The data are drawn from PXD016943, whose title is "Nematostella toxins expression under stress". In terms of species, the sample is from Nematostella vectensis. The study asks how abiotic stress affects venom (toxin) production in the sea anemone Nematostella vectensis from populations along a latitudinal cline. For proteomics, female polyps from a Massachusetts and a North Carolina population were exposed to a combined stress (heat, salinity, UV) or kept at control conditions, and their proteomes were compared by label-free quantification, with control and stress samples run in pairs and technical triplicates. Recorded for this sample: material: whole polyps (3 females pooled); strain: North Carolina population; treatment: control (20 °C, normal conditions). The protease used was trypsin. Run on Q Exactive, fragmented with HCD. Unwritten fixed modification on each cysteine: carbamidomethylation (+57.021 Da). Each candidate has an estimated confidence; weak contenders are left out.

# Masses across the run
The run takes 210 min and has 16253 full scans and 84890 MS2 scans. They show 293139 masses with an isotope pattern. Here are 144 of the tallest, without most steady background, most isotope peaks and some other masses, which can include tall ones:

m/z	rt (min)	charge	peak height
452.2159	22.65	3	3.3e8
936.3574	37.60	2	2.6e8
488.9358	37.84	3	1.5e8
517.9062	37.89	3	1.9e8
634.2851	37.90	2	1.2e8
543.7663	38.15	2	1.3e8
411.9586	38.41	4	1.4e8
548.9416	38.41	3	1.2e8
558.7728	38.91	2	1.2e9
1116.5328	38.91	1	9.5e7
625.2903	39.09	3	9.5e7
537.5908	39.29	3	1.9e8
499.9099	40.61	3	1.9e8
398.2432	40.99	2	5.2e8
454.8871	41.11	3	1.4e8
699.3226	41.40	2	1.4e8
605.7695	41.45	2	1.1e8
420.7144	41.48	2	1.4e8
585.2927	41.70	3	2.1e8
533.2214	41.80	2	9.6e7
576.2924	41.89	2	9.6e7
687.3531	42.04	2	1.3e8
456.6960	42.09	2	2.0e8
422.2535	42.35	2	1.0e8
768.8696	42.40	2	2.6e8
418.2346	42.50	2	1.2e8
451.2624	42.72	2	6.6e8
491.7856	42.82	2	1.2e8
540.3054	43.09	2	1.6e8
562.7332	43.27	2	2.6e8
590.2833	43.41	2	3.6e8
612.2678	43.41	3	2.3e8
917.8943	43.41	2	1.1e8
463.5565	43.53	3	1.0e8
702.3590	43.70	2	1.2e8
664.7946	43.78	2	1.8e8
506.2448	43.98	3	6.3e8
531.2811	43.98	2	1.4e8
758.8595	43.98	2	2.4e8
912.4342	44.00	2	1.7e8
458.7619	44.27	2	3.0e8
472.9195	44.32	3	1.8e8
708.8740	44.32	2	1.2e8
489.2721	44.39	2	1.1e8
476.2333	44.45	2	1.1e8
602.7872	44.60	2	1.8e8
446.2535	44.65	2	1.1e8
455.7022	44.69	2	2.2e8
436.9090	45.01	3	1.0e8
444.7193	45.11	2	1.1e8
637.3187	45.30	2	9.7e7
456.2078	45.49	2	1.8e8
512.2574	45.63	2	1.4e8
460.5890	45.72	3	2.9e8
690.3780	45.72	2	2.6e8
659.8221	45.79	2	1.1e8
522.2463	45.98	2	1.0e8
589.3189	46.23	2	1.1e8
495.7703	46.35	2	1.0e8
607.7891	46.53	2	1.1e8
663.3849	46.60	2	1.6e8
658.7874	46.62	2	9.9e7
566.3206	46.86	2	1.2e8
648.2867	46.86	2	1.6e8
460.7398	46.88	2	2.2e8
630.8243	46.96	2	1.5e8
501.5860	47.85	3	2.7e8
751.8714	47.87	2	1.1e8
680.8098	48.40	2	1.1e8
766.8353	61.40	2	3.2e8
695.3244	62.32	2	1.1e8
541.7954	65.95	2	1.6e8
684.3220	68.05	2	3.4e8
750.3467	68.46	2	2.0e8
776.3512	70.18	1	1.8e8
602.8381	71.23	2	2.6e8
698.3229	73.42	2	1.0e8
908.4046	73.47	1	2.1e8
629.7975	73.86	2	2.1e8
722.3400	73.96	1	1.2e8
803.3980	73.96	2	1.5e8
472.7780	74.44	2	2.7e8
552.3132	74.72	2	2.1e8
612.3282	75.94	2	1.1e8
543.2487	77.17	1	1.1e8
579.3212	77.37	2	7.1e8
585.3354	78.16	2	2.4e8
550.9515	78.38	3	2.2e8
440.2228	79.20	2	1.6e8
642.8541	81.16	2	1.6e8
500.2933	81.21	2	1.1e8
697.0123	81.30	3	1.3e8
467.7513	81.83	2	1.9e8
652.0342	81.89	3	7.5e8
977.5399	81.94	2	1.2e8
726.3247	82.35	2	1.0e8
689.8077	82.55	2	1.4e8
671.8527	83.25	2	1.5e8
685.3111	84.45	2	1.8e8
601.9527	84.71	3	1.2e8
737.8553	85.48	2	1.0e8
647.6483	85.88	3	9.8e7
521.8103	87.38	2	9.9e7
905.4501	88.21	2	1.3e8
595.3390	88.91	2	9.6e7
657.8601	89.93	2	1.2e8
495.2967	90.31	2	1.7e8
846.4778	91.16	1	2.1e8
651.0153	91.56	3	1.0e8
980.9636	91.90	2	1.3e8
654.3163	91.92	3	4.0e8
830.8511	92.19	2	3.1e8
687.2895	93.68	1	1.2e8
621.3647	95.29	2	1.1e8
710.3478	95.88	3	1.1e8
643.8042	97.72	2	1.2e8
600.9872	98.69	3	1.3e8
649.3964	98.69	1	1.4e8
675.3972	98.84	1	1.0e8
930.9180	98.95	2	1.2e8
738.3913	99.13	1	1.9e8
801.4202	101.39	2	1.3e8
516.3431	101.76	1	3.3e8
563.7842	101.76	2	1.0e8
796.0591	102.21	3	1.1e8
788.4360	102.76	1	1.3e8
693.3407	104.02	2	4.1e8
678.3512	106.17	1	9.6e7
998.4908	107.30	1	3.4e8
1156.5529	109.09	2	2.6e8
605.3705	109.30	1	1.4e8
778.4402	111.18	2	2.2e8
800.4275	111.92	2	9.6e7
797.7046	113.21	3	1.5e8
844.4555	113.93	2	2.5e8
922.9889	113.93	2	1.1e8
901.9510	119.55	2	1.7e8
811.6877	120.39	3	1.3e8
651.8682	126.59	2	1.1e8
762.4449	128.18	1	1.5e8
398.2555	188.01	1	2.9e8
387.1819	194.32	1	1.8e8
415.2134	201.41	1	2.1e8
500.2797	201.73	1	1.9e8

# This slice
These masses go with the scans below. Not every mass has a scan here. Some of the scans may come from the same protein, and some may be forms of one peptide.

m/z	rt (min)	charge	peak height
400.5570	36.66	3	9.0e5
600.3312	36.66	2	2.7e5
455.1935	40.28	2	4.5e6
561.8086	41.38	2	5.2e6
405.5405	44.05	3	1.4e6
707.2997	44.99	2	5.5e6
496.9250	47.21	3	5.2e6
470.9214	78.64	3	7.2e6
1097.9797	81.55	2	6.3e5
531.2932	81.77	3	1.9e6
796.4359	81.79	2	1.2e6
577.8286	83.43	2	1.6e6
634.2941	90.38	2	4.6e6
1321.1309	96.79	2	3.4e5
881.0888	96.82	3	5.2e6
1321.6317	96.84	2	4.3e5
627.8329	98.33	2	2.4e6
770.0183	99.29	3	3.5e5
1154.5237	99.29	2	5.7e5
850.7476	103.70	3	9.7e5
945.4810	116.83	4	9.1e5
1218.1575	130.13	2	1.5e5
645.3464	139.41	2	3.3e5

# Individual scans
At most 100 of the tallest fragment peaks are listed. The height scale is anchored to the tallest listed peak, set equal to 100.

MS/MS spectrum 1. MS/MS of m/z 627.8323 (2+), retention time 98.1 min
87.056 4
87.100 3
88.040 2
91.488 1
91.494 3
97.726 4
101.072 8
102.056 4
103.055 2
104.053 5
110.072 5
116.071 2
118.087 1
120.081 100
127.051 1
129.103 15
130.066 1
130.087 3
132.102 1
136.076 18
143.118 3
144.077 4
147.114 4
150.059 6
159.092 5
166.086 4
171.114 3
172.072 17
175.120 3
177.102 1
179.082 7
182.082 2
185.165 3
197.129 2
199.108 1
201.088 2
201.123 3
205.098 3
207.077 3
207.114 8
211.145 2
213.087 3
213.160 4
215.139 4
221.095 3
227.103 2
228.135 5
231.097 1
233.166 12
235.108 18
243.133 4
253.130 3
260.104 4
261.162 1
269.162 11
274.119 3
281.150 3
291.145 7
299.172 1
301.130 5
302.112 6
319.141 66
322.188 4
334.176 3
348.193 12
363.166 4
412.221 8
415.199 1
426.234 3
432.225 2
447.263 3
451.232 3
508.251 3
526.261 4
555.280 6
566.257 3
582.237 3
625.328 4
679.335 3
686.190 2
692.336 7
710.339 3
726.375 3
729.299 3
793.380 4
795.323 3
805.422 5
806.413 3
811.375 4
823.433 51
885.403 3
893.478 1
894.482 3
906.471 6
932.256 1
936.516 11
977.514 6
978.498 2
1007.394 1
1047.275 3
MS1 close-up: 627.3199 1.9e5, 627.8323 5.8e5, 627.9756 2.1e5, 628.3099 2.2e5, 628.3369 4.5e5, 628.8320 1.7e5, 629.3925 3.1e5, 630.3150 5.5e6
Matched peaks: 132.102 is y1 +L, 269.162 is y2 +H, 526.261 is y4 +QE, 625.328 is y5 +V, 726.375 is y6 +T, 823.433 is y7 +P, 412.221 is y7^2, 936.516 is y8 +L, 172.072 is b2 +NG, 319.141 is b3 +F, 432.225 is b4 +L, 508.251 is y4-H2O, 805.422 is y7-H2O, 806.413 is y7-NH3, 301.130 is b3-H2O, 302.112 is b3-NH3, 415.199 is b4-NH3, 87.056 is a1, 144.077 is a2, 291.145 is a3, 171.114 is int PT-CO, 177.102 is int GF-CO, 199.108 is int PT, 201.123 is int TV, 205.098 is int GF, 211.145 is int LP, 228.135 is int VQ, 233.166 is int FL-CO, 261.162 is int FL, 426.234 is int PTVQ, 555.280 is int PTVQE, 692.336 is int PTVQEH, 101.072 is Q immonium, 102.056 is E immonium, 110.072 is H immonium, 120.081 is F immonium
Putative peptide: NGFLPTVQEHL
Estimated probability: 0.99
From: Myotrophin (NEMVEDRAFT_v1g236771, A7RZ60)

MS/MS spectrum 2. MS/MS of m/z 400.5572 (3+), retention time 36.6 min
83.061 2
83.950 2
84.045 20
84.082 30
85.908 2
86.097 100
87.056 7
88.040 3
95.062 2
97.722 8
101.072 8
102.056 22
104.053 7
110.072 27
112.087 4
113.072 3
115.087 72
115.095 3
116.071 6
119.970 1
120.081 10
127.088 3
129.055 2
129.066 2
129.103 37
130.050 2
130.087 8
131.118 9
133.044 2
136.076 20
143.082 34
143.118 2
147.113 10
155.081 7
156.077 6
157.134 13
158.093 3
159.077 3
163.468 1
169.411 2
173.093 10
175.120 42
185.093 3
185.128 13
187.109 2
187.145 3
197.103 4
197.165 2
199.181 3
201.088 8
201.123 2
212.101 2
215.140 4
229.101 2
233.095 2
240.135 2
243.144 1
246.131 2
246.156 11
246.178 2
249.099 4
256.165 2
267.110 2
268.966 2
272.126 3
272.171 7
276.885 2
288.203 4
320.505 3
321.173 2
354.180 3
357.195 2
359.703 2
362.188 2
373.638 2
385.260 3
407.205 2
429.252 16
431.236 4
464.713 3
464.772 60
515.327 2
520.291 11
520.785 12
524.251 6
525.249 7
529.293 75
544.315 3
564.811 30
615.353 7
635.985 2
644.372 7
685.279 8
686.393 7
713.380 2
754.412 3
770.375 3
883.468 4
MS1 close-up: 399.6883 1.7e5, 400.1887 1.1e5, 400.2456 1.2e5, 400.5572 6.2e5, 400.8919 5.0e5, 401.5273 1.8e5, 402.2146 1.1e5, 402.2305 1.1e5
Matched peaks: 175.120 is y1 +R, 288.203 is y2 +L, 515.327 is y4 +NI, 644.372 is y5 +E, 429.252 is y7^2 +GR, 464.772 is y8^2 +A, 529.293 is y9^2 +E, 564.811 is y10^2 +A, 143.082 is b2 +AA, 272.126 is b3 +E, 158.093 is y1-NH3, 520.291 is y9-H2O^2, 520.785 is y9-NH3^2, 115.087 is a2, 101.072 is int AG-CO, 129.066 is int AG, 173.093 is int AE-CO, 201.088 is int AE, 84.045 is E-H2O immonium, 86.097 is L/I immonium, 87.056 is N immonium, 102.056 is E immonium, 112.087 is R-NH3 immonium
Putative peptide: AAEAGRENILR
Estimated probability: 0.99
From: Myotrophin (NEMVEDRAFT_v1g236771, A7RZ60)

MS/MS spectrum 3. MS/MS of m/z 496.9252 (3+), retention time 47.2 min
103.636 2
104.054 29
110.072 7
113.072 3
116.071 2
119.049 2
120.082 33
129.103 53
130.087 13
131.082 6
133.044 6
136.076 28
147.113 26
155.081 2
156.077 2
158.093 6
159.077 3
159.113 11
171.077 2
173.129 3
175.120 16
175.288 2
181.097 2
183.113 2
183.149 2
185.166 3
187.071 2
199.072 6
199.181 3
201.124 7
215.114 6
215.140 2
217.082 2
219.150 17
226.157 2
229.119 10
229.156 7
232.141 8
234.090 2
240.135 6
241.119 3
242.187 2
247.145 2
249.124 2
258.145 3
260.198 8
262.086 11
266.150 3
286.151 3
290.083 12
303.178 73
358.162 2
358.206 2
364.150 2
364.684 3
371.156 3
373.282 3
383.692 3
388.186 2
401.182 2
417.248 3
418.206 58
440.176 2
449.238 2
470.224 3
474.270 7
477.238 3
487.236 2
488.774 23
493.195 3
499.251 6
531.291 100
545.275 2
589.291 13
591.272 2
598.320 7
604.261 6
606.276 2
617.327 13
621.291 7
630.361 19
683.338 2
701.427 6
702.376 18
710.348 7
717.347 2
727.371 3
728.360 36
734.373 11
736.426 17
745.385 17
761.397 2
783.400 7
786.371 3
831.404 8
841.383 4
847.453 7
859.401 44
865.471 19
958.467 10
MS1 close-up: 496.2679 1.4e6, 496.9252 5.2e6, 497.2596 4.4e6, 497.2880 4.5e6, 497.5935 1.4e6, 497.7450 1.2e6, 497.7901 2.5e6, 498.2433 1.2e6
Matched peaks: 175.120 is y1 +R, 232.141 is y2 +G, 303.178 is y3 +A, 418.206 is y4 +D, 531.291 is y5 +I, 266.150 is y5^2, 630.361 is y6 +V, 226.157 is b2 +KP, 499.251 is b5 +GSE, 598.320 is b6 +V, 859.401 is b8 +NM(+15.99), 958.467 is b9 +V, 158.093 is y1-NH3, 215.114 is y2-NH3, 286.151 is y3-NH3, 401.182 is y4-NH3, 841.383 is b8-H2O, 831.404 is a8, 371.156 is int PGSE, 470.224 is int PGSEV, 104.054 is M immonium
Putative peptide: KPGSEVNM(+15.99)VIDAGR
Estimated probability: 0.70
Could also be: KP(+15.99)GSEVNMVIDAGR [0.30]
Positional isomers that this scan does not fully resolve.
From: Myotrophin (NEMVEDRAFT_v1g236771, A7RZ60)

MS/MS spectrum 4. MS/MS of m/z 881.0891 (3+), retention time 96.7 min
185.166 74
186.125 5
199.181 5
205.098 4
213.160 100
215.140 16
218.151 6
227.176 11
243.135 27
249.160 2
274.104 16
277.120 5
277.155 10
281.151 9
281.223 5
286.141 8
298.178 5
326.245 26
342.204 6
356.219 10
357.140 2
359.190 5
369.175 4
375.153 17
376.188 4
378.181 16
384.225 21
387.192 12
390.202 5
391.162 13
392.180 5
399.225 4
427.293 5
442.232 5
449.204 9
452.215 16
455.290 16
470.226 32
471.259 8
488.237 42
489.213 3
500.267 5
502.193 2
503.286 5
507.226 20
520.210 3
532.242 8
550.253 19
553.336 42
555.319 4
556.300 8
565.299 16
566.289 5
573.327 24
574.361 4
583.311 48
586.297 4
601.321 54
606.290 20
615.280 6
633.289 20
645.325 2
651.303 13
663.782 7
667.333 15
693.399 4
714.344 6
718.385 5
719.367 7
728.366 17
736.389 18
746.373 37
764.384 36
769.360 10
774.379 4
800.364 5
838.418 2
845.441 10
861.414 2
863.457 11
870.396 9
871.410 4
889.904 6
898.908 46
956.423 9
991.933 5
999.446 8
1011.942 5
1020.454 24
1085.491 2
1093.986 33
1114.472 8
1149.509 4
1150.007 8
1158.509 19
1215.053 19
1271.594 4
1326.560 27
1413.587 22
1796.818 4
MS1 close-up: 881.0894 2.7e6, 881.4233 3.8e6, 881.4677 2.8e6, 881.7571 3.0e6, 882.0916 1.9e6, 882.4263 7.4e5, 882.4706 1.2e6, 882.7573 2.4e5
Matched peaks: 218.151 is y2 +AK, 378.181 is y3 +C, 507.226 is y4 +E, 606.290 is y5 +V, 769.360 is y6 +Y, 870.396 is y7 +T, 999.446 is y8 +E, 1114.472 is y9 +D, 1326.560 is y11 +PD, 663.782 is y11^2, 1413.587 is y12 +S, 1796.818 is y16, 898.908 is y16^2, 956.423 is y17^2 +D, 991.933 is y18^2 +A, 1020.454 is y19^2 +G, 1093.986 is y20^2 +F, 1158.509 is y21^2 +E, 1215.053 is y22^2 +L, 1271.594 is y23^2 +L, 213.160 is b2 +VL, 326.245 is b3 +L, 455.290 is b4 +E, 845.441 is b8, 764.384 is b15^2, 489.213 is y4-H2O, 889.904 is y16-H2O^2, 1011.942 is y19-NH3^2, 1149.509 is y21-H2O^2, 1150.007 is y21-NH3^2, 185.166 is a2, 427.293 is a4, 186.125 is int GK, 199.181 is int LL-CO, 205.098 is int FG, 215.140 is int LE-CO, 227.176 is int LL, 243.135 is int LE, 277.120 is int EF, 356.219 is int LLE, 384.225 is int PTGK, 390.202 is int LEF, 391.162 is int FGAD, 471.259 is int PTGKS, 503.286 is int LLEF
Putative peptide: VLLEFGADPTGKSPDDETYVECAK
Estimated probability: 0.99
From: Myotrophin (NEMVEDRAFT_v1g236771, A7RZ60)

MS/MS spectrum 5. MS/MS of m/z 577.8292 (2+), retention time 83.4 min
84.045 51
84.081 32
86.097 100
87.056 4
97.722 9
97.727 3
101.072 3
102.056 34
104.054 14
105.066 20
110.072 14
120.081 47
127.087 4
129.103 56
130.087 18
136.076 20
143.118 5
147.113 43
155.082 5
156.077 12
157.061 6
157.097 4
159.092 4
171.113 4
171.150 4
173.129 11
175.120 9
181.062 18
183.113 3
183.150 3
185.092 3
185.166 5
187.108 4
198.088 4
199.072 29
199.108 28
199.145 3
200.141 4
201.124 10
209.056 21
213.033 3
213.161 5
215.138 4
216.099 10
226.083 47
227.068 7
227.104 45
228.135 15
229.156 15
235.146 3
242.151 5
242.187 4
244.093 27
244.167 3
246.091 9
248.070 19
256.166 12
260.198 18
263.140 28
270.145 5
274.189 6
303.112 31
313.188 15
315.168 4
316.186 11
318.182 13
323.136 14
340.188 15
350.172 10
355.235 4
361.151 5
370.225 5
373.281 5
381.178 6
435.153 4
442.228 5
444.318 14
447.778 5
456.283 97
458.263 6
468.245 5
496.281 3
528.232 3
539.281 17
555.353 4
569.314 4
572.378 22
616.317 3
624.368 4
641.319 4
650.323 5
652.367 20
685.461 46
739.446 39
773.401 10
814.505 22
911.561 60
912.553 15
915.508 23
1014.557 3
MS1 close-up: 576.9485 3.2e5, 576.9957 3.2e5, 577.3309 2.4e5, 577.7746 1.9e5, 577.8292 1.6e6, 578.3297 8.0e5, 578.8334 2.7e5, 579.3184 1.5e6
Matched peaks: 147.113 is y1 +K, 260.198 is y2 +I, 373.281 is y3 +L, 444.318 is y4 +A, 572.378 is y5 +Q, 685.461 is y6 +I, 814.505 is y7 +E, 911.561 is y8 +P, 456.283 is y8^2, 244.093 is b2 +EN, 129.103 is y1-H2O, 130.087 is y1-NH3, 242.187 is y2-H2O, 555.353 is y5-NH3, 226.083 is b2-H2O, 227.068 is b2-NH3, 323.136 is b3-H2O, 102.056 is a1, 216.099 is a2, 569.314 is precursor-NH3^2, 313.188 is int IQA, 340.188 is int PEI, 442.228 is int EIQA, 468.245 is int PEIQ, 539.281 is int PEIQA, 652.367 is int PEIQAL, 84.045 is E-H2O immonium, 84.081 is K-NH3 immonium, 86.097 is L/I immonium, 87.056 is N immonium, 101.072 is Q immonium
Putative peptide: ENPEIQALIK
Estimated probability: 0.99
From: Myotrophin (NEMVEDRAFT_v1g236771, A7RZ60)

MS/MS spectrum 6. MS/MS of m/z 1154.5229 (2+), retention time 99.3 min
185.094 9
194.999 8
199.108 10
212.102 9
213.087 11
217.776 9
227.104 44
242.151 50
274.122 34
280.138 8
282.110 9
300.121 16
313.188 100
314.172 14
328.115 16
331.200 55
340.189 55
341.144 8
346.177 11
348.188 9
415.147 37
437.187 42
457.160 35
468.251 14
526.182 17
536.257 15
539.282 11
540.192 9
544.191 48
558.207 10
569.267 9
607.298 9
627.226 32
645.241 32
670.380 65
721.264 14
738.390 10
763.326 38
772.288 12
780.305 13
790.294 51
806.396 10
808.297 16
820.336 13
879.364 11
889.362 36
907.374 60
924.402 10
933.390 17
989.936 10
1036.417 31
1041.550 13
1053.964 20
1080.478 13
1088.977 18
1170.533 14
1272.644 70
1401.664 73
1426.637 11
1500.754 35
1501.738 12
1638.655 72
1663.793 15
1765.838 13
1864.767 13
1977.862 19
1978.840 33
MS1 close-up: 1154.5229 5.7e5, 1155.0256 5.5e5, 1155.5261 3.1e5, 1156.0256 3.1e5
Matched peaks: 331.200 is y3 +QAL, 670.380 is y6 +PEI, 1041.550 is y9 +KEN, 1272.644 is y11 +CA, 1401.664 is y12 +E, 1500.754 is y13 +V, 1663.793 is y14 +Y, 185.094 is b2 +SP, 300.121 is b3 +D, 415.147 is b4 +D, 544.191 is b5 +E, 645.241 is b6 +T, 808.297 is b7 +Y, 907.374 is b8 +V, 1036.417 is b9 +E, 1638.655 is b14, 1864.767 is b16 +PE, 1977.862 is b17 +I, 1088.977 is b19^2 +QA, 313.188 is y3-H2O, 314.172 is y3-NH3, 1053.964 is y18-NH3^2, 282.110 is b3-H2O, 526.182 is b5-H2O, 627.226 is b6-H2O, 790.294 is b7-H2O, 889.362 is b8-H2O, 1080.478 is b19-NH3^2, 780.305 is a7, 199.108 is int PE-CO, 213.087 is int PD, 227.104 is int PE, 242.151 is int IQ, 328.115 is int PDD, 340.189 is int PEI, 457.160 is int PDDE, 468.251 is int PEIQ, 539.282 is int PEIQA, 558.207 is int PDDET
Putative peptide: SPDDETYVECAKENPEIQAL
Estimated probability: 0.99
From: Myotrophin (NEMVEDRAFT_v1g236771, A7RZ60)

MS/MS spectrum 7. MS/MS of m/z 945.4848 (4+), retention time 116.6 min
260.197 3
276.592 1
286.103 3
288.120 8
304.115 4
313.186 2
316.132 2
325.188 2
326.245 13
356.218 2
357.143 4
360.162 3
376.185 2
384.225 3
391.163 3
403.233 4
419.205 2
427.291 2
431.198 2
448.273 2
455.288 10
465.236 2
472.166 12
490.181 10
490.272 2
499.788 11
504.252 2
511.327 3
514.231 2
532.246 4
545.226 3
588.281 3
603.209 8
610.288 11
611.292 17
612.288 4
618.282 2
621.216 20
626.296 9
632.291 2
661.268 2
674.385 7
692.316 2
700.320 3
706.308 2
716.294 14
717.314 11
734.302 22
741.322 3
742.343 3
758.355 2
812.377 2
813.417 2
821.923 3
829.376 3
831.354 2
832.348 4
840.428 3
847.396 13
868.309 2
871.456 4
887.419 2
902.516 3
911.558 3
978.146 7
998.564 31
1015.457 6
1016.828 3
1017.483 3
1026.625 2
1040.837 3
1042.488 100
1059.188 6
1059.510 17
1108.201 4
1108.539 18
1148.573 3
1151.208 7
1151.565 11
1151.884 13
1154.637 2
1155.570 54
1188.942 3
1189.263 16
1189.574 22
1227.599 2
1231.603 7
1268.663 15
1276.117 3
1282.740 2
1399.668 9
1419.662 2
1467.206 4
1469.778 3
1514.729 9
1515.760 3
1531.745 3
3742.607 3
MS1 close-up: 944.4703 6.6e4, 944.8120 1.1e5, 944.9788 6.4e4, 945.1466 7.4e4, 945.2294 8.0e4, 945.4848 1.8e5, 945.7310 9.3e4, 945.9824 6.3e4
Matched peaks: 260.197 is y2 +IK, 911.558 is y8, 1154.637 is y10 +EN, 1282.740 is y11 +K, 821.923 is y14^2 +ECA, 871.456 is y15^2 +V, 1231.603 is y21^2, 978.146 is y26^3, 1059.188 is y29^3 +GAD, 1108.201 is y30^3 +F, 1151.208 is y31^3 +E, 326.245 is b3 +VLL, 455.288 is b4 +E, 427.291 is y4-NH3, 813.417 is y14-NH3^2, 1059.510 is b20-NH3^2, 1108.539 is y30^3 13C
Putative peptide: VLLEFGADPTGKSPDDETYVECAKENPEIQALIK selected as M+2
Estimated probability: 0.90
From: Myotrophin (NEMVEDRAFT_v1g236771, A7RZ60)

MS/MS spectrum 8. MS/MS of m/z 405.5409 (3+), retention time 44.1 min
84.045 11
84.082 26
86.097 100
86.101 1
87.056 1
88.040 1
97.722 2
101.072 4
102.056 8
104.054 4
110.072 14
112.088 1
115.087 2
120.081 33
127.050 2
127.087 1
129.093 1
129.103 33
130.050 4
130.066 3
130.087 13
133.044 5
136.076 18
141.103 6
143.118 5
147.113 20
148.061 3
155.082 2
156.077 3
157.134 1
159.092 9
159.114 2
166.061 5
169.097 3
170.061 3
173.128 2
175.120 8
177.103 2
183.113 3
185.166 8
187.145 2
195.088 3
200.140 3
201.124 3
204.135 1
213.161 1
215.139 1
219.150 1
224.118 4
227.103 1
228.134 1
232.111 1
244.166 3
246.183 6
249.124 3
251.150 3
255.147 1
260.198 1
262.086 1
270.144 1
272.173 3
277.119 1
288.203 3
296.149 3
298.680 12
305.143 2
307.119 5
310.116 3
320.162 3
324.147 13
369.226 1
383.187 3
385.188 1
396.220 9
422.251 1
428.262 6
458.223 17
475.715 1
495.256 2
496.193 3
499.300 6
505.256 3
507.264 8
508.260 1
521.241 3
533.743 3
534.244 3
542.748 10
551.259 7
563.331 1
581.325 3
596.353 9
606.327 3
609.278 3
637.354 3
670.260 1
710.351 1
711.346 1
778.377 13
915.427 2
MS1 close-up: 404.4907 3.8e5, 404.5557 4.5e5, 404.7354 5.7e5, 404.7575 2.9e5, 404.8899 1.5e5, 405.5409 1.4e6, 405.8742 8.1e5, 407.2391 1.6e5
Matched peaks: 147.113 is y1 +K, 246.183 is y2 +V, 507.264 is y4 +TC, 606.327 is y5 +V, 778.377 is y7 +GD, 915.427 is y8 +H, 458.223 is y8^2, 551.259 is y9^2 +W, 609.278 is b5, 305.143 is b5^2, 129.103 is y1-H2O, 130.087 is y1-NH3, 542.748 is y9-NH3^2, 272.173 is a2, 310.116 is int HGD, 496.193 is int WHGD, 84.082 is K-NH3 immonium, 86.097 is L/I immonium, 88.040 is D immonium, 110.072 is H immonium, 133.044 is C(cam) immonium, 159.092 is W immonium
Putative peptide: IWHGDVTCVK
Estimated probability: 0.99
From: Myotrophin (NEMVEDRAFT_v1g236771, A7RZ60)

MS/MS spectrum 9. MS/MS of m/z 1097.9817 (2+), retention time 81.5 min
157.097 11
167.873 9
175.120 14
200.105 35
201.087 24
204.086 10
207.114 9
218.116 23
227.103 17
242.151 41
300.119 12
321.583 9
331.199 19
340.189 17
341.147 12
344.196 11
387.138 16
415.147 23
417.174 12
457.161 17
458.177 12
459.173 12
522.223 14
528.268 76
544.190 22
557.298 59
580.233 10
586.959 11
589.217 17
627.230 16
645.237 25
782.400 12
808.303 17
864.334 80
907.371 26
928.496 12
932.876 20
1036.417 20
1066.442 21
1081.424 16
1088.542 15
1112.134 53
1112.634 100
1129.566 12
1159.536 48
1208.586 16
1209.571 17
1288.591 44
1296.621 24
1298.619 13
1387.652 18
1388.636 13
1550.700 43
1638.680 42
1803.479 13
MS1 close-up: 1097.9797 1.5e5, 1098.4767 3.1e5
Against scan 6, this peptide measures about 113.08 Da lighter. Recurring here: that scan's b3, b4, b5, b6, b7, b8, b9 and b14. Shifted by that mass: scan 6's y3 to 218.116 (y2 here), y6 to 557.298 (y5 here), y11 to 1159.536 (y10 here), y12 to 1288.591 (y11 here), y13 to 1387.652 (y12 here).
Matched peaks: 218.116 is y2 +QA, 331.199 is y3 +I, 557.298 is y5 +PE, 1159.536 is y10, 1288.591 is y11 +E, 1387.652 is y12 +V, 1550.700 is y13 +Y, 300.119 is b3 +SPD, 415.147 is b4 +D, 544.190 is b5 +E, 645.237 is b6 +T, 808.303 is b7 +Y, 907.371 is b8 +V, 1036.417 is b9 +E, 1638.680 is b14, 932.876 is b16^2 +PE, 200.105 is y2-H2O, 201.087 is y2-NH3, 627.230 is b6-H2O, 157.097 is a2, 340.189 is int PEI, 341.147 is int ENP, 457.161 is int PDDE
Putative peptide: SPDDETYVECAKENPEIQA
Estimated probability: 0.99
From: Myotrophin (NEMVEDRAFT_v1g236771, A7RZ60)

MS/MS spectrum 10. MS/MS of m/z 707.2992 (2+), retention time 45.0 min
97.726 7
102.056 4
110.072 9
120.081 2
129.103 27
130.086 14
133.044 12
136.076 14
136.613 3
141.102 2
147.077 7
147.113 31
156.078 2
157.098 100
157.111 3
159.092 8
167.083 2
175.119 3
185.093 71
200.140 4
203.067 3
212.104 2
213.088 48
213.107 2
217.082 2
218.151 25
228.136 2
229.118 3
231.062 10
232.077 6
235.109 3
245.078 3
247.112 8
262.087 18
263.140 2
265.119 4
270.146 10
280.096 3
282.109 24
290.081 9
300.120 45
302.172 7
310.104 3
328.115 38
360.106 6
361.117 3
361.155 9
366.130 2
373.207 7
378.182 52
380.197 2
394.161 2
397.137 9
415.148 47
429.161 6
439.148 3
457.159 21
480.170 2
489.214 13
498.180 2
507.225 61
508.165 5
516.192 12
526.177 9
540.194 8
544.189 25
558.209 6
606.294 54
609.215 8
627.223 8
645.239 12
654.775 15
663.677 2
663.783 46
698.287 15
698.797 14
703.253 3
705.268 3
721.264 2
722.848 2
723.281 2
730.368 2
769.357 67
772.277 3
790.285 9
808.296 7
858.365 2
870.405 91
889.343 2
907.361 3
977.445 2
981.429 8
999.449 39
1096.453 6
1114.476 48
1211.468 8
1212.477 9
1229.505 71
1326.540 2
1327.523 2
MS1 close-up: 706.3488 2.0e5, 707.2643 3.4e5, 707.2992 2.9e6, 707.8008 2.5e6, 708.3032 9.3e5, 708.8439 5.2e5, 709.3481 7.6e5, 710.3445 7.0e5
Against scan 9, the neutral mass is about 781.36 Da lighter. The peaks in common include that scan's b3, b4, b5, b6 and b7. Shifted by that mass: scan 9's y11 to 507.225 (y4 here), y12 to 606.294 (y5 here).
Matched peaks: 147.113 is y1 +K, 218.151 is y2 +A, 378.182 is y3 +C, 507.225 is y4 +E, 606.294 is y5 +V, 769.357 is y6 +Y, 870.405 is y7 +T, 999.449 is y8 +E, 1114.476 is y9 +D, 1229.505 is y10 +D, 663.783 is y11^2 +P, 185.093 is b2 +SP, 300.120 is b3 +D, 415.148 is b4 +D, 544.189 is b5 +E, 645.239 is b6 +T, 808.296 is b7 +Y, 129.103 is y1-H2O, 130.086 is y1-NH3, 200.140 is y2-H2O, 361.155 is y3-NH3, 489.214 is y4-H2O, 981.429 is y8-H2O, 1212.477 is y10-NH3, 654.775 is y11-H2O^2, 167.083 is b2-H2O, 282.109 is b3-H2O, 397.137 is b4-H2O, 526.177 is b5-H2O, 627.223 is b6-H2O, 790.285 is b7-H2O, 157.098 is a2, 516.192 is a5, 698.287 is precursor-H2O^2, 203.067 is int DD-CO, 213.088 is int PD, 217.082 is int DE-CO, 229.118 is int VE, 231.062 is int DD, 232.077 is int CA, 245.078 is int DE, 262.087 is int EC-CO, 263.140 is int YV, 265.119 is int TY, 290.081 is int EC, 328.115 is int PDD, 360.106 is int DDE, 361.117 is int ECA, 394.161 is int ETY, 457.159 is int PDDE, 558.209 is int PDDET, 102.056 is E immonium, 133.044 is C(cam) immonium, 136.076 is Y immonium
Putative peptide: SPDDETYVECAK
Estimated probability: 0.99
From: Myotrophin (NEMVEDRAFT_v1g236771, A7RZ60)

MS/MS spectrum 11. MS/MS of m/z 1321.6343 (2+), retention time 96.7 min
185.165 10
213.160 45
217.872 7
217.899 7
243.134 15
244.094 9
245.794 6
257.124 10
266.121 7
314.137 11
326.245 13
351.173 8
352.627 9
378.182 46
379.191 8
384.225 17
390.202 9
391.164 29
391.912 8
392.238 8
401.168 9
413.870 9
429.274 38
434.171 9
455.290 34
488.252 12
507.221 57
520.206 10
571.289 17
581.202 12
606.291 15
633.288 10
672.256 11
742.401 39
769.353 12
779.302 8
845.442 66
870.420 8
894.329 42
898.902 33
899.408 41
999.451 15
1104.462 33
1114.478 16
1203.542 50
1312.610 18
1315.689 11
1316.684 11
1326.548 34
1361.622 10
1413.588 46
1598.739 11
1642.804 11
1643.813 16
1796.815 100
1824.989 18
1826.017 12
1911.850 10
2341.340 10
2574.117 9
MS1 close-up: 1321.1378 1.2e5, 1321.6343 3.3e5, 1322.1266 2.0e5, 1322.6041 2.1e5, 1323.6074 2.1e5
Matched peaks: 378.182 is y3 +CAK, 507.221 is y4 +E, 606.291 is y5 +V, 769.353 is y6 +Y, 870.420 is y7 +T, 999.451 is y8 +E, 1114.478 is y9 +D, 1326.548 is y11 +PD, 1413.588 is y12 +S, 1796.815 is y16, 898.902 is y16^2, 1911.850 is y17 +D, 213.160 is b2 +VL, 326.245 is b3 +L, 455.290 is b4 +E, 845.442 is b8, 1315.689 is b13, 1642.804 is b16 +PDD, 1203.542 is b22-H2O^2, 185.165 is a2, 1312.610 is precursor-NH3^2, 243.134 is int LE, 244.094 is int GAD, 314.137 is int DPT, 384.225 is int PTGK, 390.202 is int LEF, 391.164 is int FGAD, 899.408 is y16^2 13C, 1316.684 is b13 13C, 1643.813 is b16 13C
Putative peptide: VLLEFGADPTGKSPDDETYVECAK selected as M+1
Estimated probability: 0.99
From: Myotrophin (NEMVEDRAFT_v1g236771, A7RZ60)

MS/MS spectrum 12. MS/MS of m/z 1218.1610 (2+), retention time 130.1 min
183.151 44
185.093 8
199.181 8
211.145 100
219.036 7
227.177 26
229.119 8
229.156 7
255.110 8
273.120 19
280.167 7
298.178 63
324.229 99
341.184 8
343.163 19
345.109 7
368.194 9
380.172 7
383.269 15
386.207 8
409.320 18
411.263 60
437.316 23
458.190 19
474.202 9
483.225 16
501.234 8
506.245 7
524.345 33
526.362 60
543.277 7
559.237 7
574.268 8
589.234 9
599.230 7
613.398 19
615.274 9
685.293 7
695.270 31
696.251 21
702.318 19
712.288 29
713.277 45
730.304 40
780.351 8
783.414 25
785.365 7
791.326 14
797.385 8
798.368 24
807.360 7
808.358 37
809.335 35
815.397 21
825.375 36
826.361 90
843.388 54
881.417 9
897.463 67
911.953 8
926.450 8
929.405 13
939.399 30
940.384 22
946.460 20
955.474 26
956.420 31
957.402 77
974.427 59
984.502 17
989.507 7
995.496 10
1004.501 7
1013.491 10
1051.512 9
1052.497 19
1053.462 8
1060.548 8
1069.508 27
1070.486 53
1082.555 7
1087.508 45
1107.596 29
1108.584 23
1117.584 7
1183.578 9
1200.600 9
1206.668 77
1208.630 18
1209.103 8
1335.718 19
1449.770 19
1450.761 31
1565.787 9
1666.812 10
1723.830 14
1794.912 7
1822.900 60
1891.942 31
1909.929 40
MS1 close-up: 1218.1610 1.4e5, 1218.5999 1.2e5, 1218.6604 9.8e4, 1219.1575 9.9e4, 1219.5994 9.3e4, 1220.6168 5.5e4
Matched peaks: 526.362 is y5, 613.398 is y6 +S, 783.414 is b7, 897.463 is b8 +N, 1107.596 is b10 +PL, 1206.668 is b11 +V, 1335.718 is b12 +E, 1450.761 is b13 +D, 1565.787 is b14 +D, 1666.812 is b15 +T, 1723.830 is b16 +G, 1822.900 is b17 +V, 911.953 is b17^2, 1909.929 is b18 +S, 955.474 is b18^2, 1060.548 is b20^2 +PL, 1082.555 is y11-H2O, 1891.942 is b18-H2O, 946.460 is b18-H2O^2, 995.496 is b19-NH3^2, 1108.584 is b21-NH3^2, 1794.912 is a17, 280.167 is int SPL-H2O, 298.178 is int SPL, 324.229 is int PLL, 341.184 is int GVSP, 380.172 is int HGAN, 411.263 is int SPLL, 437.316 is int PLLI
Putative peptide: YLLQHGANPLVEDDTGVSPLLIA
Estimated probability: 0.99
From: Myotrophin (NEMVEDRAFT_v1g236771, A7RZ60)

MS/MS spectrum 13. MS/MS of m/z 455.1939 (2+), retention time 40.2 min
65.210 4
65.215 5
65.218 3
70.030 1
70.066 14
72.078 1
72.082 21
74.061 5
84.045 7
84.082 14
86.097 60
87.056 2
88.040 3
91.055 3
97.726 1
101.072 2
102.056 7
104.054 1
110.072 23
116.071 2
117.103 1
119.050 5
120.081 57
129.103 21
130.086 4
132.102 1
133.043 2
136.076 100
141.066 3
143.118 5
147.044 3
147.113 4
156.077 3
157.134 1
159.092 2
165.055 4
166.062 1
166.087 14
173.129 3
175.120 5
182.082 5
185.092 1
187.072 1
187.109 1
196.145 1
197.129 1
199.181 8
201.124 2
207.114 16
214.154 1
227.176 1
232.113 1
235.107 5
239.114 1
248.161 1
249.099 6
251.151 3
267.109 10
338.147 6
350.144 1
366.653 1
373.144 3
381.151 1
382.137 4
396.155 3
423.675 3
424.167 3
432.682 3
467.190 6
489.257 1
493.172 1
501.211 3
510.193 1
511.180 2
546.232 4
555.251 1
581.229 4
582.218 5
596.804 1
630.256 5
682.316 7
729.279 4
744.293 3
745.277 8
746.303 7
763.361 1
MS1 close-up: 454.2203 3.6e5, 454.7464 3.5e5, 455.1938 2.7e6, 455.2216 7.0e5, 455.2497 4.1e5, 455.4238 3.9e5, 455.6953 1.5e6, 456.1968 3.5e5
Matched peaks: 166.087 is y1 +F, 546.232 is y4 +HEN, 746.303 is y6 +AE, 235.107 is b2 +YA, 501.211 is b4 +EH, 630.256 is b5 +E, 744.293 is b6 +N, 729.279 is y6-NH3, 207.114 is a2, 239.114 is int EH-CO, 249.099 is int EH-H2O, 267.109 is int EH, 338.147 is int AEH, 381.151 is int HEN, 396.155 is int EHE, 467.190 is int AEHE, 510.193 is int EHEN, 84.045 is E-H2O immonium, 87.056 is N immonium, 102.056 is E immonium, 110.072 is H immonium, 120.081 is F immonium, 136.076 is Y immonium
Putative peptide: YAEHENF
Estimated probability: 0.60
From: Myotrophin (NEMVEDRAFT_v1g236771, A7RZ60), if the peptide is right

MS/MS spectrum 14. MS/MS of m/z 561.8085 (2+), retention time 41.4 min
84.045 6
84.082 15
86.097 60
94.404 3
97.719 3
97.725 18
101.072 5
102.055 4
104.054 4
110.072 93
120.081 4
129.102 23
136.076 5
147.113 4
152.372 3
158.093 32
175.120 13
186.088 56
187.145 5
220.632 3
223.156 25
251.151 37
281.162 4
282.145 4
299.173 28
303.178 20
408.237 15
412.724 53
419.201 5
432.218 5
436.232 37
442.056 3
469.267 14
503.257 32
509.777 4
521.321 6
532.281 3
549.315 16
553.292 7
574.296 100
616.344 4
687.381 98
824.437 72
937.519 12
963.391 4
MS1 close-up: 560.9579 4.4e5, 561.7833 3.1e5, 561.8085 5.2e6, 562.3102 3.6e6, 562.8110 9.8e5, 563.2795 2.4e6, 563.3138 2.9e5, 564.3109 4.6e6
Matched peaks: 175.120 is y1 +R, 303.178 is y3 +AG, 432.218 is y4 +E, 503.257 is y5 +A, 574.296 is y6 +A, 687.381 is y7 +L, 824.437 is y8 +H, 412.724 is y8^2, 937.519 is y9 +L, 469.267 is y9^2, 186.088 is b2 +NA, 299.173 is b3 +L, 436.232 is b4 +H, 549.315 is b5 +L, 281.162 is b3-H2O, 282.145 is b3-NH3, 419.201 is b4-NH3, 158.093 is a2, 408.237 is a4, 521.321 is a5, 553.292 is precursor-NH3^2, 223.156 is int LH-CO, 251.151 is int LH, 84.045 is E-H2O immonium, 86.097 is L/I immonium, 102.055 is E immonium, 110.072 is H immonium
Putative peptide: NALHLAAEAGR
Estimated probability: 0.99
From: Myotrophin (NEMVEDRAFT_v1g236771, A7RZ60)

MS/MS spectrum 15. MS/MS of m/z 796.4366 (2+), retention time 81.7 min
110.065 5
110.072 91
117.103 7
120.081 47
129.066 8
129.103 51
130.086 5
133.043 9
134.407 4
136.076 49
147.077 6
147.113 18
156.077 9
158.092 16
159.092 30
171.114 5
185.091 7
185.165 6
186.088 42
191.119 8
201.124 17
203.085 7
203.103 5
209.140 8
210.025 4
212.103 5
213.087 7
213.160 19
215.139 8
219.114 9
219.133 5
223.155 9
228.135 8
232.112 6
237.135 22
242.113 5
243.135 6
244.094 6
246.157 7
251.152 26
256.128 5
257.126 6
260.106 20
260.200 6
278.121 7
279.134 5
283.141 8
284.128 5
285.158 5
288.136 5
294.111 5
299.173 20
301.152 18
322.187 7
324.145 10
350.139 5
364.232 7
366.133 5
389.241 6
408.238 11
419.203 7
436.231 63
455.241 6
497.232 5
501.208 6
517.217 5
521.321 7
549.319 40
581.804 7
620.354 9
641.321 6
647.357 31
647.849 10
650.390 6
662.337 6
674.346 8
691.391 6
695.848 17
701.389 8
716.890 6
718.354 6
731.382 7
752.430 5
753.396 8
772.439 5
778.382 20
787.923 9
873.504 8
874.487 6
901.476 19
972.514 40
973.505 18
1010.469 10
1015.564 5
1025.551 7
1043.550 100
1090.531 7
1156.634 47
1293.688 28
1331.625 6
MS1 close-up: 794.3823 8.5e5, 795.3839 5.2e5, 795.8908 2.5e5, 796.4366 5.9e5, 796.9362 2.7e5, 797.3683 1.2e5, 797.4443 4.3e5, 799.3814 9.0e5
Relative to scan 14, the neutral mass is about 469.26 Da heavier. Shared peaks include that scan's b2, b3, b4 and b5. Shifted by that mass: scan 14's y3 to 772.439 (y7 here), y4 to 901.476 (y8 here), y5 to 972.514 (y9 here), y6 to 1043.550 (y10 here), y7 to 1156.634 (y11 here).
Matched peaks: 701.389 is y6, 772.439 is y7 +A, 901.476 is y8 +E, 972.514 is y9 +A, 1043.550 is y10 +A, 1156.634 is y11 +L, 1293.688 is y12 +H, 647.357 is y12^2, 186.088 is b2 +NA, 299.173 is b3 +L, 436.231 is b4 +H, 549.319 is b5 +L, 620.354 is b6 +A, 691.391 is b7 +A, 674.346 is b13^2, 419.203 is b4-NH3, 158.092 is a2, 408.238 is a4, 521.321 is a5, 787.923 is precursor-NH3^2, 129.066 is int AG, 223.155 is int LH-CO, 228.135 is int NI, 244.094 is int EN, 251.152 is int LH, 322.187 is int ALH, 110.072 is H immonium
Putative peptide: NALHLAAEAGRENIL
Estimated probability: 0.99
From: Myotrophin (NEMVEDRAFT_v1g236771, A7RZ60)

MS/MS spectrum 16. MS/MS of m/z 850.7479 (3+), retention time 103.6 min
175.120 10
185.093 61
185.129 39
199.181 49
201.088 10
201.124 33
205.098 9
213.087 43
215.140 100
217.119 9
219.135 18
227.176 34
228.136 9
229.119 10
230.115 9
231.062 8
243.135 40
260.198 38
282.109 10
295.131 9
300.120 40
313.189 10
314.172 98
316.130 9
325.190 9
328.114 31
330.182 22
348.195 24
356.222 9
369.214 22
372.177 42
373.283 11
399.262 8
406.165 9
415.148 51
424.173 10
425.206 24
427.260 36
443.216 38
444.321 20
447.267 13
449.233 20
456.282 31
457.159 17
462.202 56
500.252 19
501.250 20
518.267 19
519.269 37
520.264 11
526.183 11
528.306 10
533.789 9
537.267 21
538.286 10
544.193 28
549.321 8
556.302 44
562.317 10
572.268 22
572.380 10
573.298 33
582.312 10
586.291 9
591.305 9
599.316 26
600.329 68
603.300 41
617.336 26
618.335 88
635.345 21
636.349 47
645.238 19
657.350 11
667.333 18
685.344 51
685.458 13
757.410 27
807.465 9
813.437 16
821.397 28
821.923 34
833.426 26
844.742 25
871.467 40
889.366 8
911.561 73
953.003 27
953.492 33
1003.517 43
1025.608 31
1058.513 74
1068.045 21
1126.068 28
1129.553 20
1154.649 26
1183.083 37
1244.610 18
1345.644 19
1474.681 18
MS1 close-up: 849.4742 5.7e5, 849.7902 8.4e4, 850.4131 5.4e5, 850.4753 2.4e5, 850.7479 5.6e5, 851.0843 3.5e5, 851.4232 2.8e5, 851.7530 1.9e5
Matched peaks: 260.198 is y2 +IK, 373.283 is y3 +L, 444.321 is y4 +A, 572.380 is y5 +Q, 685.458 is y6 +I, 911.561 is y8 +PE, 456.282 is y8^2, 1025.608 is y9 +N, 1154.649 is y10 +E, 757.410 is y13^2 +CAK, 871.467 is y15^2 +VE, 953.003 is y16^2 +Y, 1003.517 is y17^2 +T, 1068.045 is y18^2 +E, 821.397 is y21^3 +PDD, 185.093 is b2 +SP, 300.120 is b3 +D, 415.148 is b4 +D, 544.193 is b5 +E, 645.238 is b6 +T, 282.109 is b3-H2O, 526.183 is b5-H2O, 889.366 is b8-H2O, 844.742 is precursor-NH3^3, 313.189 is int IQA, 328.114 is int PDD, 457.159 is int PDDE
Putative peptide: SPDDETYVECAKENPEIQALIK selected as M+1
Estimated probability: 0.99
From: Myotrophin (NEMVEDRAFT_v1g236771, A7RZ60)

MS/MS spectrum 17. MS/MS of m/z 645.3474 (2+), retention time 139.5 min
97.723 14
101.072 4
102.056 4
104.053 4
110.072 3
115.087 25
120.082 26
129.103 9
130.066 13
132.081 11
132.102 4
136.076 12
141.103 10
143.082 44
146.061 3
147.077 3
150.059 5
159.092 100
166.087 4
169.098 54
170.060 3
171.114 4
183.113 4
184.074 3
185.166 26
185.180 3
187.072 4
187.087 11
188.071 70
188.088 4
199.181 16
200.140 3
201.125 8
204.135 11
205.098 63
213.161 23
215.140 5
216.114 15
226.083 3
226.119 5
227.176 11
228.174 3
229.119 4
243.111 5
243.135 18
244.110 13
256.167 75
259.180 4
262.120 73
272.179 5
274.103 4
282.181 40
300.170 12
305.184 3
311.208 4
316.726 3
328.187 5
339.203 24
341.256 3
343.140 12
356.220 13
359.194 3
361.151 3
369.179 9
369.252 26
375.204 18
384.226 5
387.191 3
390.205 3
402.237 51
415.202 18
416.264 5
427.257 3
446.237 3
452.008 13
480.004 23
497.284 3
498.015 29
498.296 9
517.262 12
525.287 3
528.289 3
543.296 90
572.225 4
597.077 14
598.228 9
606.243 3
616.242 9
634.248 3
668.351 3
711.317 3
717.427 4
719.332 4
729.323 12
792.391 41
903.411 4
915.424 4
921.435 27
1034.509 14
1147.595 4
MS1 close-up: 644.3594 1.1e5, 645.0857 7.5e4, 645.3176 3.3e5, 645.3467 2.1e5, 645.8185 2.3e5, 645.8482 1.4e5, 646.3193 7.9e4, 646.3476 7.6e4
Matched peaks: 204.135 is y2 +GK, 305.184 is y3 +T, 402.237 is y4 +P, 517.262 is y5 +D, 792.391 is y8 +FGA, 921.435 is y9 +E, 1034.509 is y10 +L, 1147.595 is y11 +L, 143.082 is b1 +(+43.01)-V, 256.167 is b2 +L, 369.252 is b3 +L, 498.296 is b4 +E, 129.103 is y1-H2O, 384.226 is y4-H2O, 115.087 is a1, 228.174 is a2, 341.256 is a3, 356.220 is int LLE, 390.205 is int LEF, 102.056 is E immonium, 120.082 is F immonium
Putative peptide: (+43.01)-VLLEFGADPTGK
Estimated probability: 0.90
From: Myotrophin (NEMVEDRAFT_v1g236771, A7RZ60)

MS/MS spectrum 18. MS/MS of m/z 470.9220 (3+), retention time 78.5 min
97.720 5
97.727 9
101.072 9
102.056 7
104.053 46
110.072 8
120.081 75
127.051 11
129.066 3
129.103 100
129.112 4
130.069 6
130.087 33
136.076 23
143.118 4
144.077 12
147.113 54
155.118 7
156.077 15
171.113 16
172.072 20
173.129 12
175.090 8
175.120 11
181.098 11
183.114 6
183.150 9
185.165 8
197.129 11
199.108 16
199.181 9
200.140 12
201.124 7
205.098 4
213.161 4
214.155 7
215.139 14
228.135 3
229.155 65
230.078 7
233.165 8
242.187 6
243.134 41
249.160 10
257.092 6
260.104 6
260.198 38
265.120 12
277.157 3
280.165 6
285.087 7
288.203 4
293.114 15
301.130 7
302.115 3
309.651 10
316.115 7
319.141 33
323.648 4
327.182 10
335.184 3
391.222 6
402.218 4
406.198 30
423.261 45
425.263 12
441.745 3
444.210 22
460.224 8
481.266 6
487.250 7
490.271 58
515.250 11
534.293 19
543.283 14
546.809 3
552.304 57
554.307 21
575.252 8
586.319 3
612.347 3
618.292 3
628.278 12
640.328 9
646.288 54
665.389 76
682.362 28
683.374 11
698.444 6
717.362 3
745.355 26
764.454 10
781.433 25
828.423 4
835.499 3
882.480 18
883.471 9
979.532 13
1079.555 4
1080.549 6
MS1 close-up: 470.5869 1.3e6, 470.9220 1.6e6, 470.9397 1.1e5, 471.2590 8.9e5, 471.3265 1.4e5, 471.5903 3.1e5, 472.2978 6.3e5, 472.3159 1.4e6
Relative to scan 1, this peptide measures about 156.09 Da heavier. Recurring here: scan 1's b2 and b3. Shifted by that mass: that scan's y1 to 288.203 (y2 here), y2 to 425.263 (y3 here), y4 to 682.362 (y5 here), y5 to 781.433 (y6 here), y6 to 882.480 (y7 here).
Matched peaks: 175.120 is y1 +R, 288.203 is y2 +L, 425.263 is y3 +H, 554.307 is y4 +E, 682.362 is y5 +Q, 781.433 is y6 +V, 391.222 is y6^2, 882.480 is y7 +T, 441.745 is y7^2, 979.532 is y8 +P, 490.271 is y8^2, 546.809 is y9^2 +L, 172.072 is b2 +NG, 319.141 is b3 +F, 481.266 is y8-H2O^2, 301.130 is b3-H2O, 302.115 is b3-NH3, 144.077 is a2, 101.072 is Q immonium, 102.056 is E immonium, 110.072 is H immonium, 120.081 is F immonium, 129.112 is R immonium
Putative peptide: NGFLPTVQEHLR
Estimated probability: 0.90
From: Myotrophin (NEMVEDRAFT_v1g236771, A7RZ60)
Likely also present: MAKEDAVIEYLK [z=3] - 147.113 is y1, 260.198 is y2, 423.261 is y3, 460.224 is b4, 552.304 is y4, 575.252 is b5, 646.288 is b6, 665.389 is y5, 745.355 is b7, 764.454 is y6, 835.499 is y7

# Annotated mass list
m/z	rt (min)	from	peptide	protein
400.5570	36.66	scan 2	AAEAGRENILR	Myotrophin (A7RZ60)
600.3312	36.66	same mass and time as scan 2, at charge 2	AAEAGRENILR	Myotrophin (A7RZ60)
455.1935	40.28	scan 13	YAEHENF (uncertain)	Myotrophin (A7RZ60), if the peptide is right
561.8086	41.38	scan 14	NALHLAAEAGR	Myotrophin (A7RZ60)
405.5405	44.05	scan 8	IWHGDVTCVK	Myotrophin (A7RZ60)
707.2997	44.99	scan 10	SPDDETYVECAK	Myotrophin (A7RZ60)
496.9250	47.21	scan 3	KPGSEVNM(+15.99)VIDAGR (site uncertain)	Myotrophin (A7RZ60)
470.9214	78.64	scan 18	NGFLPTVQEHLR	Myotrophin (A7RZ60)
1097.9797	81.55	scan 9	SPDDETYVECAKENPEIQA	Myotrophin (A7RZ60)
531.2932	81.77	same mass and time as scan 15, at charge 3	NALHLAAEAGRENIL	Myotrophin (A7RZ60)
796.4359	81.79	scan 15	NALHLAAEAGRENIL	Myotrophin (A7RZ60)
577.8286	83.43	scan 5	ENPEIQALIK	Myotrophin (A7RZ60)
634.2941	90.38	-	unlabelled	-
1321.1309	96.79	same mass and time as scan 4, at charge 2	VLLEFGADPTGKSPDDETYVECAK	Myotrophin (A7RZ60)
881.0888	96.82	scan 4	VLLEFGADPTGKSPDDETYVECAK	Myotrophin (A7RZ60)
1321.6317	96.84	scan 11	VLLEFGADPTGKSPDDETYVECAK selected as M+1	Myotrophin (A7RZ60)
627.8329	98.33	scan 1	NGFLPTVQEHL	Myotrophin (A7RZ60)
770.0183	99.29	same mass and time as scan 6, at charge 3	SPDDETYVECAKENPEIQAL	Myotrophin (A7RZ60)
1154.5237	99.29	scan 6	SPDDETYVECAKENPEIQAL	Myotrophin (A7RZ60)
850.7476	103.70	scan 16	SPDDETYVECAKENPEIQALIK selected as M+1	Myotrophin (A7RZ60)
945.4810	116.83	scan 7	VLLEFGADPTGKSPDDETYVECAKENPEIQALIK selected as M+2	Myotrophin (A7RZ60)
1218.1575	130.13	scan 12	YLLQHGANPLVEDDTGVSPLLIA	Myotrophin (A7RZ60)
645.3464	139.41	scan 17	(+43.01)-VLLEFGADPTGK	Myotrophin (A7RZ60)

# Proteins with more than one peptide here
- Scans 1, 2, 3, 4, 5, 6, 7, 8, 9, 10, 11, 12, 14, 15, 16, 17 and 18: 16 peptides of Myotrophin (NEMVEDRAFT_v1g236771, A7RZ60). These scans cover residues 20-128 of its 134 residues. Scan 13 may belong here too.